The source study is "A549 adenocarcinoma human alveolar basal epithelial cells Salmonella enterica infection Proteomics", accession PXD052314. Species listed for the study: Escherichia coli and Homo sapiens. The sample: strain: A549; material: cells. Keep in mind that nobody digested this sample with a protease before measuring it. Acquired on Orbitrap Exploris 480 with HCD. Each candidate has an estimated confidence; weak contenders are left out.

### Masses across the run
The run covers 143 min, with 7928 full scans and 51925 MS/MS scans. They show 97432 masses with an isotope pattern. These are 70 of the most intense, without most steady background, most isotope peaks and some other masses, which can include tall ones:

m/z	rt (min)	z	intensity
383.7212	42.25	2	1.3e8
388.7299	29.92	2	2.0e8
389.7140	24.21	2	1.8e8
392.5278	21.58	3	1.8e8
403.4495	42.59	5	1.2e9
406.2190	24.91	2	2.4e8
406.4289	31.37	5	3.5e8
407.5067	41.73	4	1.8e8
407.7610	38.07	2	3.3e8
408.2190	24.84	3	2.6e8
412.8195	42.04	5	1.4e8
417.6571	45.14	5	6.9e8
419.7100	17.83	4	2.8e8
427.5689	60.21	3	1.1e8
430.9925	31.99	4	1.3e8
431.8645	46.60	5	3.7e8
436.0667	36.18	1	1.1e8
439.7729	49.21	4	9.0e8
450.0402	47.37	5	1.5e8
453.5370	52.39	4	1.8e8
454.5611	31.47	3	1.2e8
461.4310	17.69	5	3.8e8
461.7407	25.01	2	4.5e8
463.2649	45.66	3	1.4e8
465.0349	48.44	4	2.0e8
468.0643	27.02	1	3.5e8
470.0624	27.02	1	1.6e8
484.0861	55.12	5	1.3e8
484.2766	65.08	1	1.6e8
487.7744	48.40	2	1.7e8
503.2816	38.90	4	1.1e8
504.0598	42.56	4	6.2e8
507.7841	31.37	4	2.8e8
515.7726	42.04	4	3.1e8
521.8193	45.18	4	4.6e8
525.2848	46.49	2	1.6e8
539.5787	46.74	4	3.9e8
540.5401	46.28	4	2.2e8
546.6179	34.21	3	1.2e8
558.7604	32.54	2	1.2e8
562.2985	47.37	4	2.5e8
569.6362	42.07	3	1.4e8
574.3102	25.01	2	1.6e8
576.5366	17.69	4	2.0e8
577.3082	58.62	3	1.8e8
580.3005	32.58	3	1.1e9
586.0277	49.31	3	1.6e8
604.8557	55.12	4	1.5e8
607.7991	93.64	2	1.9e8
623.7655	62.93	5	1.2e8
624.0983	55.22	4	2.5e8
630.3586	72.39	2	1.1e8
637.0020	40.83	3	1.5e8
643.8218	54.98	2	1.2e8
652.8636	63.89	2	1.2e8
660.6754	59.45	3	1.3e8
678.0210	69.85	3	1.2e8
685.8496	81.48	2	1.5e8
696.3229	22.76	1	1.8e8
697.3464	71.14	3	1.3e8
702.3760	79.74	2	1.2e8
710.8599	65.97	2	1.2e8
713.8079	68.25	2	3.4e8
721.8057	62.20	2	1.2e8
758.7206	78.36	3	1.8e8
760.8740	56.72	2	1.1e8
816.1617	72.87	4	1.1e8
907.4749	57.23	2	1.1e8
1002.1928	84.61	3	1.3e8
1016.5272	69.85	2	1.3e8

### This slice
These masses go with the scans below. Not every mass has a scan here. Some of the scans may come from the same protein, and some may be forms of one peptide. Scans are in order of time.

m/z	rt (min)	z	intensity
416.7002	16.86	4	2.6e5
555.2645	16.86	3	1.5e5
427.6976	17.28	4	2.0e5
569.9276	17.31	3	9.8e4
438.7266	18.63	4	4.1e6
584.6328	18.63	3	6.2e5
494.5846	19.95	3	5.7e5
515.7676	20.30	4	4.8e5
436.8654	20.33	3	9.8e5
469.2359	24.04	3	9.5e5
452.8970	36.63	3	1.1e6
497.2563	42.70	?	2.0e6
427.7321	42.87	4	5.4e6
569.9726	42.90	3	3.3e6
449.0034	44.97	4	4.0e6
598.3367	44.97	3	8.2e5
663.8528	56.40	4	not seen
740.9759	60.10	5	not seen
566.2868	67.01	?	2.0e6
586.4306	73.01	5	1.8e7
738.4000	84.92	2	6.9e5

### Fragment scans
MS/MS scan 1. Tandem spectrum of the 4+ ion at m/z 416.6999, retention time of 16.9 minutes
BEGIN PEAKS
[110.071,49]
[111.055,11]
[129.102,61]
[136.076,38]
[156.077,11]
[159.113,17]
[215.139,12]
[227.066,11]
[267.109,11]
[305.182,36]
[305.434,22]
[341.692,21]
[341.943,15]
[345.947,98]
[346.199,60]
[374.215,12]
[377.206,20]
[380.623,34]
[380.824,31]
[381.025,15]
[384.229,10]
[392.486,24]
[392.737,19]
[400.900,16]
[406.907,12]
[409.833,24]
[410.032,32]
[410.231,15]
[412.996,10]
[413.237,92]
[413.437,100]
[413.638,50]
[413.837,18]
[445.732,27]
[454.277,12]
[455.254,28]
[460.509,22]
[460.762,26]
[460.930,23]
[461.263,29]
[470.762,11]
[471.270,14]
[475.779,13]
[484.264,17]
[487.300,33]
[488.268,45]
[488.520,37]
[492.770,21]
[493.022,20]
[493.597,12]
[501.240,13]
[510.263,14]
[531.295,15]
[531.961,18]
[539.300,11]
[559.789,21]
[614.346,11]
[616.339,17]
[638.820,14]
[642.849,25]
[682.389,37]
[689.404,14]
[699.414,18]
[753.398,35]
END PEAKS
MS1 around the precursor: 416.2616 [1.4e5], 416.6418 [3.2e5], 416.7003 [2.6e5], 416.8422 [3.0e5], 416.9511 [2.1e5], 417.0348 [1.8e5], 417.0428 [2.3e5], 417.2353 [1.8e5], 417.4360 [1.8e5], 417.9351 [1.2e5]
Annotated peaks: y(3) +RQA = 374.215; y(4) +L = 487.300; y(5) +E = 616.339; y(6) +H = 753.398; y(6)^2 = 377.206; y(7)^2 +H = 445.732; y(8)^2 +E = 510.263; y(9)^2 +V = 559.789; y(11)^2 +GT = 638.820; y(8)-18^2 = 501.240; b(2)-17 = 227.066; H immonium = 110.071
Hits:
- QDGSGTVEHHELRQA	99%
Source protein: Grancalcin (GCA, P28676)

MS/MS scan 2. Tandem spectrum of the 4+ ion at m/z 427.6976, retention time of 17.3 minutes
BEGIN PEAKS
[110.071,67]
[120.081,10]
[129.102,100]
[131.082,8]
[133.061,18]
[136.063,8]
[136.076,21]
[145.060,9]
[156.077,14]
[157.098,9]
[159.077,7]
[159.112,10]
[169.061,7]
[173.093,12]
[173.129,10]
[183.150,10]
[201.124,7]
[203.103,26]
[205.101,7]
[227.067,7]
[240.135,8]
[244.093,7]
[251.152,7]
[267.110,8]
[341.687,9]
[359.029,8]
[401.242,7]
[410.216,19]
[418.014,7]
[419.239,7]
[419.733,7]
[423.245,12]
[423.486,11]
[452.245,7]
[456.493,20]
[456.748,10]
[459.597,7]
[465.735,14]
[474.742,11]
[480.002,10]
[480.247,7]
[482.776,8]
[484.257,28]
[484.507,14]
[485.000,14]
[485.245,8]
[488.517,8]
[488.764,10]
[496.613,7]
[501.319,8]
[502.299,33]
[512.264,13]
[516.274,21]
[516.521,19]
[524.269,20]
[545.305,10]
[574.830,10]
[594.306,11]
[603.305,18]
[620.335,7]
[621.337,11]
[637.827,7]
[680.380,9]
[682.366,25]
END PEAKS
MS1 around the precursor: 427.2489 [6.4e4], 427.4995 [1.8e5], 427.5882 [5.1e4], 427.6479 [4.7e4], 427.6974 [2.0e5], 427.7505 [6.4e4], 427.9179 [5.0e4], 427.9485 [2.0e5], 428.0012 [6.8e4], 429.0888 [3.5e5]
Annotated peaks: y(4) = 545.305; y(5) +H = 682.366; y(5)^2 = 341.687; y(6)^2 +H = 410.216; y(7)^2 +E = 474.742; y(8)^2 +V = 524.269; y(10)^2 +GT = 603.305; b(2) +DQ = 244.093; y(7)-18^2 = 465.735; y(10)-18^2 = 594.306; b(2)-17 = 227.067; H immonium = 110.071
Hits:
- DQDGSGTVEHHELRQ	99%
Source protein: Grancalcin (GCA, P28676)

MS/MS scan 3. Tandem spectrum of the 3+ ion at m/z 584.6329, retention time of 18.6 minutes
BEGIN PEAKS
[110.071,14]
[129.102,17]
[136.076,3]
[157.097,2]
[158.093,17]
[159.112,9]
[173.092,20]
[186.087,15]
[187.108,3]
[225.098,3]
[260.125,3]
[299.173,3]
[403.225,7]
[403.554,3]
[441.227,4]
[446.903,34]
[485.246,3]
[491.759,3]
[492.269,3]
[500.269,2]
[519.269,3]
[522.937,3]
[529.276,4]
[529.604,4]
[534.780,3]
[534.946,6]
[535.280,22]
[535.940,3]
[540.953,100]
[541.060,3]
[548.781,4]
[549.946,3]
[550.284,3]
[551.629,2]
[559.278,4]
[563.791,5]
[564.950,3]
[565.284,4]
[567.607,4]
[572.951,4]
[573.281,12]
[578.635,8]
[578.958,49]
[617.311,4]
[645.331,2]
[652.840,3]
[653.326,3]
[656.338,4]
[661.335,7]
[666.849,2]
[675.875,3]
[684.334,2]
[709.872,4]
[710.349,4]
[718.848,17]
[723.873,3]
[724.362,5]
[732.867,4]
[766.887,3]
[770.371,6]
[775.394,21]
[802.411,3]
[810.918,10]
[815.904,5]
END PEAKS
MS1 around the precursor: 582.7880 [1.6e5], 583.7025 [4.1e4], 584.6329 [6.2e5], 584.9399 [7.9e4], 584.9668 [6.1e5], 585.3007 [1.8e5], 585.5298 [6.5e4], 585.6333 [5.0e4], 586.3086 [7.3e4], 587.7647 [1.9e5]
Annotated peaks: y(4) = 519.269; y(5) +H = 656.338; y(6) +N = 770.371; y(9)^2 +AAR = 534.780; y(12)^3 +DNR = 485.246; y(13)^3 +L = 522.937; b(2) +NA = 186.087; b(3) +L = 299.173; b(6) +DNR = 684.334; b(9)^2 +AAR = 491.759; b(10)^2 +N = 548.781; b(11)^2 +H = 617.311; b(12)^2 +V = 666.849; b(13)^2 +N = 723.873; y(11)-17^2 = 661.335; y(12)-17^2 = 718.848; y(13)-17^2 = 775.394; y(14)-17^2 = 810.918; a(2) = 158.093; parent-18^3 = 578.635; parent-17^3 = 578.958; H immonium = 110.071
Hits:
- NALDNRAARNHVNRM	99%
Source protein: SUMO-activating enzyme subunit 2 (UBA2, Q9UBT2)

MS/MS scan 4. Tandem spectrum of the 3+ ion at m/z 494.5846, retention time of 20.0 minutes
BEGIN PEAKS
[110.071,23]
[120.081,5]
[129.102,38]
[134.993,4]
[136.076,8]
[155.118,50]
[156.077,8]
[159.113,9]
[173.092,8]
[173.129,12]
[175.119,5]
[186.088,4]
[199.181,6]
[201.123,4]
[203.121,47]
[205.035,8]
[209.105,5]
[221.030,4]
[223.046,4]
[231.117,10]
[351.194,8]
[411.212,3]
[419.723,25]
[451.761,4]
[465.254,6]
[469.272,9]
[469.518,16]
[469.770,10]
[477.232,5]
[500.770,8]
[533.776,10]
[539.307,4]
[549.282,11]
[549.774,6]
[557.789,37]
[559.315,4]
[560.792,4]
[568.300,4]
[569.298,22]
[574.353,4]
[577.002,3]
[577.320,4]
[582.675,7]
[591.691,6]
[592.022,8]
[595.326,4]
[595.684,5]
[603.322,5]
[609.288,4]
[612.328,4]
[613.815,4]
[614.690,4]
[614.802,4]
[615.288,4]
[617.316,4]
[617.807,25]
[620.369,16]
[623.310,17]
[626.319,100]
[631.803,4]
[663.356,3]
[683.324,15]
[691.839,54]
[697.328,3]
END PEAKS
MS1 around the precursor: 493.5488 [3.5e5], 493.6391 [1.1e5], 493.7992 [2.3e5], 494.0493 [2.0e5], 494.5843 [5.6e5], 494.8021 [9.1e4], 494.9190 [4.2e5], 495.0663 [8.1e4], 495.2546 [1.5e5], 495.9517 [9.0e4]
Annotated peaks: y(1) +H = 156.077; y(5) = 568.300; y(7)^2 +NR = 419.723; y(8)^2 +D = 477.232; y(9)^2 +L = 533.776; y(10)^2 +A = 569.298; y(11)^2 +N = 626.319; y(12)^2 +M = 691.839; b(2) +VM = 231.117; y(7)-17^2 = 411.212; y(10)-17^2 = 560.792; y(11)-18^2 = 617.316; y(11)-17^2 = 617.807; y(12)-17^2 = 683.324; a(2) = 203.121; int(NA) = 186.088; H immonium = 110.071
Hits:
- VMNALDNRAARNH	99%
Source protein: SUMO-activating enzyme subunit 2 (UBA2, Q9UBT2)

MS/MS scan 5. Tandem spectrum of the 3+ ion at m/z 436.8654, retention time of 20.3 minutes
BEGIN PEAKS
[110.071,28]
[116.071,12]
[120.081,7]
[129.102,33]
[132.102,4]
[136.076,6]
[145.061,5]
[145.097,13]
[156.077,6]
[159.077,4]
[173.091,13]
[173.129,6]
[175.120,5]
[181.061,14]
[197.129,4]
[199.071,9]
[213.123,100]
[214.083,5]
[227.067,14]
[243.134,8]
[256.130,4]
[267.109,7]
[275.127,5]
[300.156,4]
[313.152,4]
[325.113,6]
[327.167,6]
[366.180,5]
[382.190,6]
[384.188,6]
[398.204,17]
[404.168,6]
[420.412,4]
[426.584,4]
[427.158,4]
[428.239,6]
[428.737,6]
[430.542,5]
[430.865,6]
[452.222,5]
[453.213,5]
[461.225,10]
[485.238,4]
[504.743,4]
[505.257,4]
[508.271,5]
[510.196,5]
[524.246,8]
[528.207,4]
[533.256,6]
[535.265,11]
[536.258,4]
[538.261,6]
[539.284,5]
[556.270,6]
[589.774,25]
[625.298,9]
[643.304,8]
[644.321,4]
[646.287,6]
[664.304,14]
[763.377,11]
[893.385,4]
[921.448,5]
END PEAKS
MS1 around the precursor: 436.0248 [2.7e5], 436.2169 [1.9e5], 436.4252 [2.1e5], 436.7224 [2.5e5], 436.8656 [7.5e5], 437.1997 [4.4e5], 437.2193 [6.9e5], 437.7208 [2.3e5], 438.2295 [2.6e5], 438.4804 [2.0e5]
Compared with scan 1, the neutral mass is about 355.20 Da lighter. Moved by the same mass, divided by the ion's charge: that scan's y(4) to 132.102 (y(1) here), y(6) to 398.204 (y(3) here), y(9)^2 to 382.190 (y(6)^2 here), y(11)^2 to 461.225 (y(8)^2 here).
Annotated peaks: y(1) +L = 132.102; y(3) +HE = 398.204; y(4) +H = 535.265; y(5) +E = 664.304; y(6) +V = 763.377; y(6)^2 = 382.190; y(8) +GT = 921.448; y(8)^2 = 461.225; y(9)^2 +S = 504.743; y(10)^2 +G = 533.256; y(2)-18 = 243.134; y(8)-18^2 = 452.222; y(10)-18^2 = 524.246; b(2)-17 = 227.067; b(5)-18 = 427.158; b(6)-18 = 528.207; b(9)-18 = 893.385; parent-18^3 = 430.865; int(VEH) = 366.180; int(EHH) = 404.168; H immonium = 110.071
Hits:
- QDGSGTVEHHEL	99%
Source protein: Grancalcin (GCA, P28676)

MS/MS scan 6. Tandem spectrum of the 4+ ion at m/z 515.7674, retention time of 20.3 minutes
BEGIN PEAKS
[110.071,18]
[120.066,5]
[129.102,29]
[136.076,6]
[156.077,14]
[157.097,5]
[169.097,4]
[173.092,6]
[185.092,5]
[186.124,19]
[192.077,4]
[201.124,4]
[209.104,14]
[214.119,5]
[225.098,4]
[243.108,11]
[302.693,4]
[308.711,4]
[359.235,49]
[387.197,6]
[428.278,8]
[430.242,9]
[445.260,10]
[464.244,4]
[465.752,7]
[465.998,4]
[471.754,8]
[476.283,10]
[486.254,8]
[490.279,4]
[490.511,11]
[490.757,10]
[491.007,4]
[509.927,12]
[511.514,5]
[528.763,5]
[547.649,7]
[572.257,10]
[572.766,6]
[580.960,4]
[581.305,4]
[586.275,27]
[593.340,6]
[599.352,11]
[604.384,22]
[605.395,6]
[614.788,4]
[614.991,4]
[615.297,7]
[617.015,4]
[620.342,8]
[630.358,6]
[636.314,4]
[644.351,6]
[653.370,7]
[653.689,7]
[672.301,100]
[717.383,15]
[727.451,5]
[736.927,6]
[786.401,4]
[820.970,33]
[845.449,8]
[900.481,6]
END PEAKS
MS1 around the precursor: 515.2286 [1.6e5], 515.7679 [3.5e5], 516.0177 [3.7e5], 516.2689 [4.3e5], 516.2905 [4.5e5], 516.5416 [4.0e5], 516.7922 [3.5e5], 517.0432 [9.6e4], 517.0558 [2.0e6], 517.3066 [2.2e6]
Annotated peaks: y(1) +T = 120.066; y(4) +RIS = 476.283; y(5) +K = 604.384; y(5)^2 = 302.693; y(6)^2 +I = 359.235; y(8)^2 +GD = 445.260; y(17)^4 = 465.752; b(9)^2 = 464.244; b(10)^2 +E = 528.763; b(11)^2 +D = 586.275; b(12)^2 +G = 614.788; b(13)^2 +D = 672.301; b(16)^3 +IKR = 580.960; a(2) = 173.092; parent-17^4 = 511.514; y(17)^4+i = 465.998
Hits:
- AEARARASNEDGDIKRIST	99%
Source protein: SUMO-activating enzyme subunit 2 (UBA2, Q9UBT2)

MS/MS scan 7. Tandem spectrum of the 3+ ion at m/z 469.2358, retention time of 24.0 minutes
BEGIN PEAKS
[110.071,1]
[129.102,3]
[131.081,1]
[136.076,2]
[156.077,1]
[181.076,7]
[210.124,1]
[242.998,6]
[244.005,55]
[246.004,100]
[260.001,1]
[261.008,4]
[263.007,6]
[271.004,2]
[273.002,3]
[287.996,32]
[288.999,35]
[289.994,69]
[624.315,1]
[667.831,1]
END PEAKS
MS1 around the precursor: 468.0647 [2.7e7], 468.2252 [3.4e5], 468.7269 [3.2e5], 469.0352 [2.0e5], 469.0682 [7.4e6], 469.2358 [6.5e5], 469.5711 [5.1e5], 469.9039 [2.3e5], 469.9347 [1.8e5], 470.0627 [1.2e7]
Annotated peaks: y(11)^2 = 624.315; y(12)^2 +S = 667.831; a(2) = 131.081
Hits:
- ASNEDGDIKRIST	60%
Source protein: SUMO-activating enzyme subunit 2 (UBA2, Q9UBT2), if the peptide is right

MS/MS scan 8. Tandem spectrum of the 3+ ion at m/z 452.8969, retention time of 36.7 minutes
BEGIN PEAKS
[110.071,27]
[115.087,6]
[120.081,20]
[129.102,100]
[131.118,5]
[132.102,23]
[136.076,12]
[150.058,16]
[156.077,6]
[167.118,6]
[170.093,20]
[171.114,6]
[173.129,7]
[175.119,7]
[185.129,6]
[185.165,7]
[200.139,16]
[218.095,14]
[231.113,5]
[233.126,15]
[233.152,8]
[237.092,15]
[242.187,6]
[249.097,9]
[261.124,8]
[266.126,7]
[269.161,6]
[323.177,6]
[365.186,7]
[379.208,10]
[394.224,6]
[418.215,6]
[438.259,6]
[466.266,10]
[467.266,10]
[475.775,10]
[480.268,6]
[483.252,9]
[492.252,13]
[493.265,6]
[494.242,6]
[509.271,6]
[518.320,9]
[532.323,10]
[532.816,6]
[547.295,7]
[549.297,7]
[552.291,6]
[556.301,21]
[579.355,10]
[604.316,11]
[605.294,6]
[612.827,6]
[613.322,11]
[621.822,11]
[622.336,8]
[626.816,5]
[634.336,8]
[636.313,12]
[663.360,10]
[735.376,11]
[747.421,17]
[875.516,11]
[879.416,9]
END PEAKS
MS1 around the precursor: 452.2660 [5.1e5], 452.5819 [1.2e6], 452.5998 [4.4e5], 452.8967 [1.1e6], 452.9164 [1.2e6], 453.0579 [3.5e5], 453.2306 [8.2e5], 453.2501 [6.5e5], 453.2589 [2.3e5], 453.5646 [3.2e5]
Annotated peaks: y(1) +M = 150.058; y(2) +S = 237.092; y(3) +K = 365.186; y(8)^2 = 492.252; y(9)^2 +K = 556.301; y(10)^2 +M = 621.822; b(4)^2 = 231.113; b(7) +RFD = 879.416; b(10)^2 +IKS = 604.316; y(8)-18^2 = 483.252; y(9)-18^2 = 547.295; b(9)-17^2 = 552.291; a(2) = 218.095; F immonium = 120.081
Hits:
- NMKSRFDIKSM	99%
Source protein: SUMO-activating enzyme subunit 2 (UBA2, Q9UBT2)
Likely interfering peptide: LQHQEVKPYTL (3+), giving y(1) = 132.102; y(2) = 233.152; b(3) = 379.208; y(4) = 493.265; b(5) = 636.313; b(6) = 735.376

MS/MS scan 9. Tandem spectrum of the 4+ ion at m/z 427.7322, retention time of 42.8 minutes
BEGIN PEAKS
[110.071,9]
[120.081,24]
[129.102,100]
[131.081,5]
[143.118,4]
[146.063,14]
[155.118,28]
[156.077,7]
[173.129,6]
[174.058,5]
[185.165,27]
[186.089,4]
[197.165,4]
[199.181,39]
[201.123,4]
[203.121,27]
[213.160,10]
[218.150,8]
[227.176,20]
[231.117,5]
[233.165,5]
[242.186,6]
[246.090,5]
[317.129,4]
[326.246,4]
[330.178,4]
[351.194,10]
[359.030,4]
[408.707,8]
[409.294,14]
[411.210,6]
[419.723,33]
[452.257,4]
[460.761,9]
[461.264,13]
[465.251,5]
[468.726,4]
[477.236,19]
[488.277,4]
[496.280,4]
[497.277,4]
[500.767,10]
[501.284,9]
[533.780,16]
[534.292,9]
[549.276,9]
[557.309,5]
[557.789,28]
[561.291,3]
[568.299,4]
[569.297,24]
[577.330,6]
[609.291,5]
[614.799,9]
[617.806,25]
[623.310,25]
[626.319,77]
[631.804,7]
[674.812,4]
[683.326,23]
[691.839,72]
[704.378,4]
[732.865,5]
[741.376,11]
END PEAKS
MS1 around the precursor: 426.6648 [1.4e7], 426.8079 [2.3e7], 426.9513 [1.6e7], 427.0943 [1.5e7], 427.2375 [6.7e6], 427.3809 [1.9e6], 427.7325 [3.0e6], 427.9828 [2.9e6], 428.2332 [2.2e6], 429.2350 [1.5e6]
Against scan 4, the neutral mass is about 226.17 Da heavier. Shared peaks include that scan's y(1), y(5), y(7)^2, y(8)^2, y(9)^2, y(10)^2, y(11)^2 and y(12)^2.
Annotated peaks: y(1) +H = 156.077; y(5) = 568.299; y(7)^2 +NR = 419.723; y(8)^2 +D = 477.236; y(9)^2 +L = 533.780; y(10)^2 +A = 569.297; y(11)^2 +N = 626.319; y(12)^2 +M = 691.839; y(13)^2 +V = 741.376; b(2) +IL = 227.176; b(3) +V = 326.246; y(7)-17^2 = 411.210; y(8)-17^2 = 468.726; y(11)-17^2 = 617.806; y(12)-17^2 = 683.326; y(13)-17^2 = 732.865; a(2) = 199.181; int(LV-28) = 185.165; int(NA) = 186.089; int(VM-28) = 203.121; int(LV) = 213.160; int(VM) = 231.117; int(MN) = 246.090; int(MNA) = 317.129; H immonium = 110.071
Hits:
- ILVMNALDNRAARNH	99%
Source protein: SUMO-activating enzyme subunit 2 (UBA2, Q9UBT2)

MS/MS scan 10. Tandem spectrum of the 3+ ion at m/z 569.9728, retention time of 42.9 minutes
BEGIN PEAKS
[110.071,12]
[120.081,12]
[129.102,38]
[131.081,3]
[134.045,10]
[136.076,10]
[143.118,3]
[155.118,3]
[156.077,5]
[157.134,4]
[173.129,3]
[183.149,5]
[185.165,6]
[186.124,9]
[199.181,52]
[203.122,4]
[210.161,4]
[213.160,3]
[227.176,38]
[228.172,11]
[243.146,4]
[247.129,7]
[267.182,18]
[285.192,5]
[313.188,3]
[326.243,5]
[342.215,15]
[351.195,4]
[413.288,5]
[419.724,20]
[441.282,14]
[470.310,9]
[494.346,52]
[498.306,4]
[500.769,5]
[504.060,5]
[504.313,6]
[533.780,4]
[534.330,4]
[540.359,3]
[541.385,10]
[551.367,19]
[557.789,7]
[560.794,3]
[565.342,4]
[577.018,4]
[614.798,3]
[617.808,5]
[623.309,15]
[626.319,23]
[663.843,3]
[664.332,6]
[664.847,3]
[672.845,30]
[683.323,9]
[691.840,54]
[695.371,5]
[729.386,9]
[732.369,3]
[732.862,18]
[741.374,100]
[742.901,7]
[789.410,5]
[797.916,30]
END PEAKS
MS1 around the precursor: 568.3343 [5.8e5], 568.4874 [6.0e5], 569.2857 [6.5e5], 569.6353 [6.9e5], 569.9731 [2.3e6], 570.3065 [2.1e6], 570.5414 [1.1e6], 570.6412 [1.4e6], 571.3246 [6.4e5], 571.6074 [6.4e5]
Same neutral mass as scan 9, at another charge and at about the same time. Shared peaks include that scan's b(2), b(3), y(1), y(7)^2, y(9)^2, y(11)^2, y(12)^2 and y(13)^2.
Annotated peaks: y(1) +H = 156.077; y(7)^2 = 419.724; y(9)^2 +LD = 533.780; y(11)^2 +NA = 626.319; y(12)^2 +M = 691.840; y(13)^2 +V = 741.374; y(14)^2 +L = 797.916; b(2) +IL = 227.176; b(3) +V = 326.243; y(11)-17^2 = 617.808; y(12)-17^2 = 683.323; y(13)-18^2 = 732.369; y(13)-17^2 = 732.862; y(14)-17^2 = 789.410; a(2) = 199.181; int(LV-28) = 185.165; int(LV) = 213.160; H immonium = 110.071
Hits:
- ILVMNALDNRAARNH	99%
Source protein: SUMO-activating enzyme subunit 2 (UBA2, Q9UBT2)

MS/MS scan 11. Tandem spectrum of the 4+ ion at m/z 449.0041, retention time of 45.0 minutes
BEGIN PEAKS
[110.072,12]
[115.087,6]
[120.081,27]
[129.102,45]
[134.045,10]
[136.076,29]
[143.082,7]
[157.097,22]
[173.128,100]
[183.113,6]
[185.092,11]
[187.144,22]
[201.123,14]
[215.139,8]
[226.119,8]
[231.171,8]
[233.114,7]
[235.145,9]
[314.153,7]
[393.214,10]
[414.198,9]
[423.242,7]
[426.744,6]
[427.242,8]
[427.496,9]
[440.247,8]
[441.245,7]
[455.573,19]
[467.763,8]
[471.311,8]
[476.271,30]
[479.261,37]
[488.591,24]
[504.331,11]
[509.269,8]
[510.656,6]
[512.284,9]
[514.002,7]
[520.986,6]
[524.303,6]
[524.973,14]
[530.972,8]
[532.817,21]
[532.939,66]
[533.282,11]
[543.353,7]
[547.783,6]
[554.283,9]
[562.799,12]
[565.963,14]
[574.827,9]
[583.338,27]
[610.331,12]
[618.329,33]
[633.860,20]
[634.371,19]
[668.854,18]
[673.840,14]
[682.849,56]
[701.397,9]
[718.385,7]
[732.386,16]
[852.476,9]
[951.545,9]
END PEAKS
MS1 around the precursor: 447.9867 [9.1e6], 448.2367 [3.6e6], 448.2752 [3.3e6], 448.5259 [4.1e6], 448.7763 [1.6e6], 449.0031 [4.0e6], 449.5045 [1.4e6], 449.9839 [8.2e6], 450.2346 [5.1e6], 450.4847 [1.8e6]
Annotated peaks: y(7) = 852.476; y(7)^2 = 426.744; y(8) +V = 951.545; y(8)^2 = 476.271; y(9)^2 +I = 532.817; y(10)^2 +T = 583.338; y(11)^2 +T = 633.860; b(2) +SP = 185.092; b(4) +QT = 414.198; y(8)-17^2 = 467.763; y(9)-17^2 = 524.303; y(10)-17^2 = 574.827; b(5)-18 = 509.269; b(6)-18 = 610.331; a(2) = 157.097; Y immonium = 136.076
Hits:
- SPQTLTTIVKRYSKNG	90%
Source protein: Grancalcin (GCA, P28676)

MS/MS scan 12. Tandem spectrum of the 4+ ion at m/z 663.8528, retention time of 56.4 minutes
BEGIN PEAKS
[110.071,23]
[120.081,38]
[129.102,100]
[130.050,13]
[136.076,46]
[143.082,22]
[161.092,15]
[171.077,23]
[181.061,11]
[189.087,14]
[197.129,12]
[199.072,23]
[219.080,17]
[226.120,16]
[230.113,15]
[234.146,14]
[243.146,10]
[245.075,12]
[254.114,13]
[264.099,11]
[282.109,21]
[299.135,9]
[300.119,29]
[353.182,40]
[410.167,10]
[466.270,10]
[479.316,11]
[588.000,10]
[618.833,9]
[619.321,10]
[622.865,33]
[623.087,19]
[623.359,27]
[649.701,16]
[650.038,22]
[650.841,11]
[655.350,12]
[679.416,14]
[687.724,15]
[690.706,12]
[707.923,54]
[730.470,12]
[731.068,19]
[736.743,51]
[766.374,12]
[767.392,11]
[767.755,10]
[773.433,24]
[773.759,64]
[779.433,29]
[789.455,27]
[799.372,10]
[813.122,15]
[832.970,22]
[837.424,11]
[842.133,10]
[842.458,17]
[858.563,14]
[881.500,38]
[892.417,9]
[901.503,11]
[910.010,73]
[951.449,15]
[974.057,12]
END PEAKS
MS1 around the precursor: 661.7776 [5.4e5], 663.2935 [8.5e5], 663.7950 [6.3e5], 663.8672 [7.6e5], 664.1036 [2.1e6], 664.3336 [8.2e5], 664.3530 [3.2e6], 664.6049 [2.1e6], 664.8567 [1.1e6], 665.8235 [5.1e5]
Annotated peaks: none
Hits: unknown

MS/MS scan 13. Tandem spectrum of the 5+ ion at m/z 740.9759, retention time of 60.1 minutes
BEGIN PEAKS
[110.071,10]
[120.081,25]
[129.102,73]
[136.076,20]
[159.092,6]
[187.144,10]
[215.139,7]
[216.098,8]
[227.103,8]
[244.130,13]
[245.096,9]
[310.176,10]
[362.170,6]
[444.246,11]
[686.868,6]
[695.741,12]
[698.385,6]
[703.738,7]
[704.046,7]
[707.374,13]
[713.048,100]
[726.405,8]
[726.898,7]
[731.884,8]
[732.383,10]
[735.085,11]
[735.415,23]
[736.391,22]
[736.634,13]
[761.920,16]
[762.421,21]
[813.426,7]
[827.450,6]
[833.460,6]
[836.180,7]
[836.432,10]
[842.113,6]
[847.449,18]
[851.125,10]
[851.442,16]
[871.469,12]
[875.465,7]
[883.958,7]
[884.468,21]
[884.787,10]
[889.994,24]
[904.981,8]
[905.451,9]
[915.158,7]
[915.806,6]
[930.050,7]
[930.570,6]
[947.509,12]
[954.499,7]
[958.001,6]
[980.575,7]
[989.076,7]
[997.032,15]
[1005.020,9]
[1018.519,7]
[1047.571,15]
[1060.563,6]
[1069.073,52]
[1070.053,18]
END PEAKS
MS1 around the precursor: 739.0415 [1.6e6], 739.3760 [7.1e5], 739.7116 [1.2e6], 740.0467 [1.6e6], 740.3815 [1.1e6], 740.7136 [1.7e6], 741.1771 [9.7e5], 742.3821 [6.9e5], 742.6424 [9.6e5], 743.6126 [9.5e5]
Annotated peaks: none
Hits: unidentified

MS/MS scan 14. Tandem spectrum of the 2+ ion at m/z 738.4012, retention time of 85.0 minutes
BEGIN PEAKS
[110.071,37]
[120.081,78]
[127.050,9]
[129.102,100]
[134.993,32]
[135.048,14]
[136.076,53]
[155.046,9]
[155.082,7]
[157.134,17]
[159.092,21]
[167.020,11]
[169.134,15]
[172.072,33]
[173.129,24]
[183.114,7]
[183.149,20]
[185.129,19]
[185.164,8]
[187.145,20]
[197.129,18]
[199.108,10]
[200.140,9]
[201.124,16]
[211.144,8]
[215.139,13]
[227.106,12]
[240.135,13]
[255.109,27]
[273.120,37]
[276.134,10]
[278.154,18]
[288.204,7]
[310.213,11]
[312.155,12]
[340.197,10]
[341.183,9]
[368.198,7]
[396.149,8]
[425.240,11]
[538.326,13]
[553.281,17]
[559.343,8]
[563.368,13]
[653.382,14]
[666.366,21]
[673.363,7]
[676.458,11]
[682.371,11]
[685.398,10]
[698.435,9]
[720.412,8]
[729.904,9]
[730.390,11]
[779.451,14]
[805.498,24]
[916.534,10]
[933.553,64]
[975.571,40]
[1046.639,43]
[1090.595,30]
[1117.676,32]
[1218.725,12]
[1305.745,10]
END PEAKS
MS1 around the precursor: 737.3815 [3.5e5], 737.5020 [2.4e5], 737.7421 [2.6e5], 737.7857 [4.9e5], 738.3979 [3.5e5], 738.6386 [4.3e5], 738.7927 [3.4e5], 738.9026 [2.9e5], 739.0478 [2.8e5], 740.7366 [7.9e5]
Annotated peaks: y(2) +KM = 278.154; y(4) +FQ = 553.281; y(5) +L = 666.366; y(6) +I = 779.451; y(8) +PV = 975.571; y(9) +D = 1090.595; b(2) +GN = 172.072; b(3) +T = 273.120; b(2)-17 = 155.046; b(3)-18 = 255.109; int(PVI) = 310.213; int(DPV) = 312.155; int(IDPV) = 425.240; F immonium = 120.081
Hits:
- GNTIDPVILFQKM	99%
Source protein: Microtubule-associated protein 1B (MAP1B, P46821)

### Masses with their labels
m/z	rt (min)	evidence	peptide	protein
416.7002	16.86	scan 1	QDGSGTVEHHELRQA	GCA
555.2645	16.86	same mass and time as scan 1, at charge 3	QDGSGTVEHHELRQA	GCA
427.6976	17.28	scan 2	DQDGSGTVEHHELRQ	GCA
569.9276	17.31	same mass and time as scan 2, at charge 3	DQDGSGTVEHHELRQ	GCA
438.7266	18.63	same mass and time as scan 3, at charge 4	NALDNRAARNHVNRM	UBA2
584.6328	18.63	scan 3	NALDNRAARNHVNRM	UBA2
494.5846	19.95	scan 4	VMNALDNRAARNH	UBA2
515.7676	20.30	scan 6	AEARARASNEDGDIKRIST	UBA2
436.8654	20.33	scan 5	QDGSGTVEHHEL	GCA
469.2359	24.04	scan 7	ASNEDGDIKRIST (uncertain)	UBA2, if the peptide is right
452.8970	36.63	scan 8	NMKSRFDIKSM	UBA2
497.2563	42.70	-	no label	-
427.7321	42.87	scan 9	ILVMNALDNRAARNH	UBA2
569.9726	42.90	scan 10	ILVMNALDNRAARNH	UBA2
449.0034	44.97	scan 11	SPQTLTTIVKRYSKNG	GCA
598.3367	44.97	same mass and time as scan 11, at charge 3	SPQTLTTIVKRYSKNG	GCA
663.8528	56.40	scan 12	no label	-
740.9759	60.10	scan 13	no label	-
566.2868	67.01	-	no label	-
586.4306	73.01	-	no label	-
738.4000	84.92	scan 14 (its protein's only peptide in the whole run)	GNTIDPVILFQKM	MAP1B (rests on one peptide)

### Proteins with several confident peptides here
- Scans 1, 2, 5 and 11: 4 peptides of Grancalcin (GCA, P28676). These scans cover residues 132-147 and 156-171 of its 217 residues.
- Scans 3, 4, 6, 8, 9 and 10: 5 peptides of SUMO-activating enzyme subunit 2 (UBA2, Q9UBT2). These scans cover residues 110-128, 222-240 and 369-379 of its 640 residues. Scan 7 may belong here too.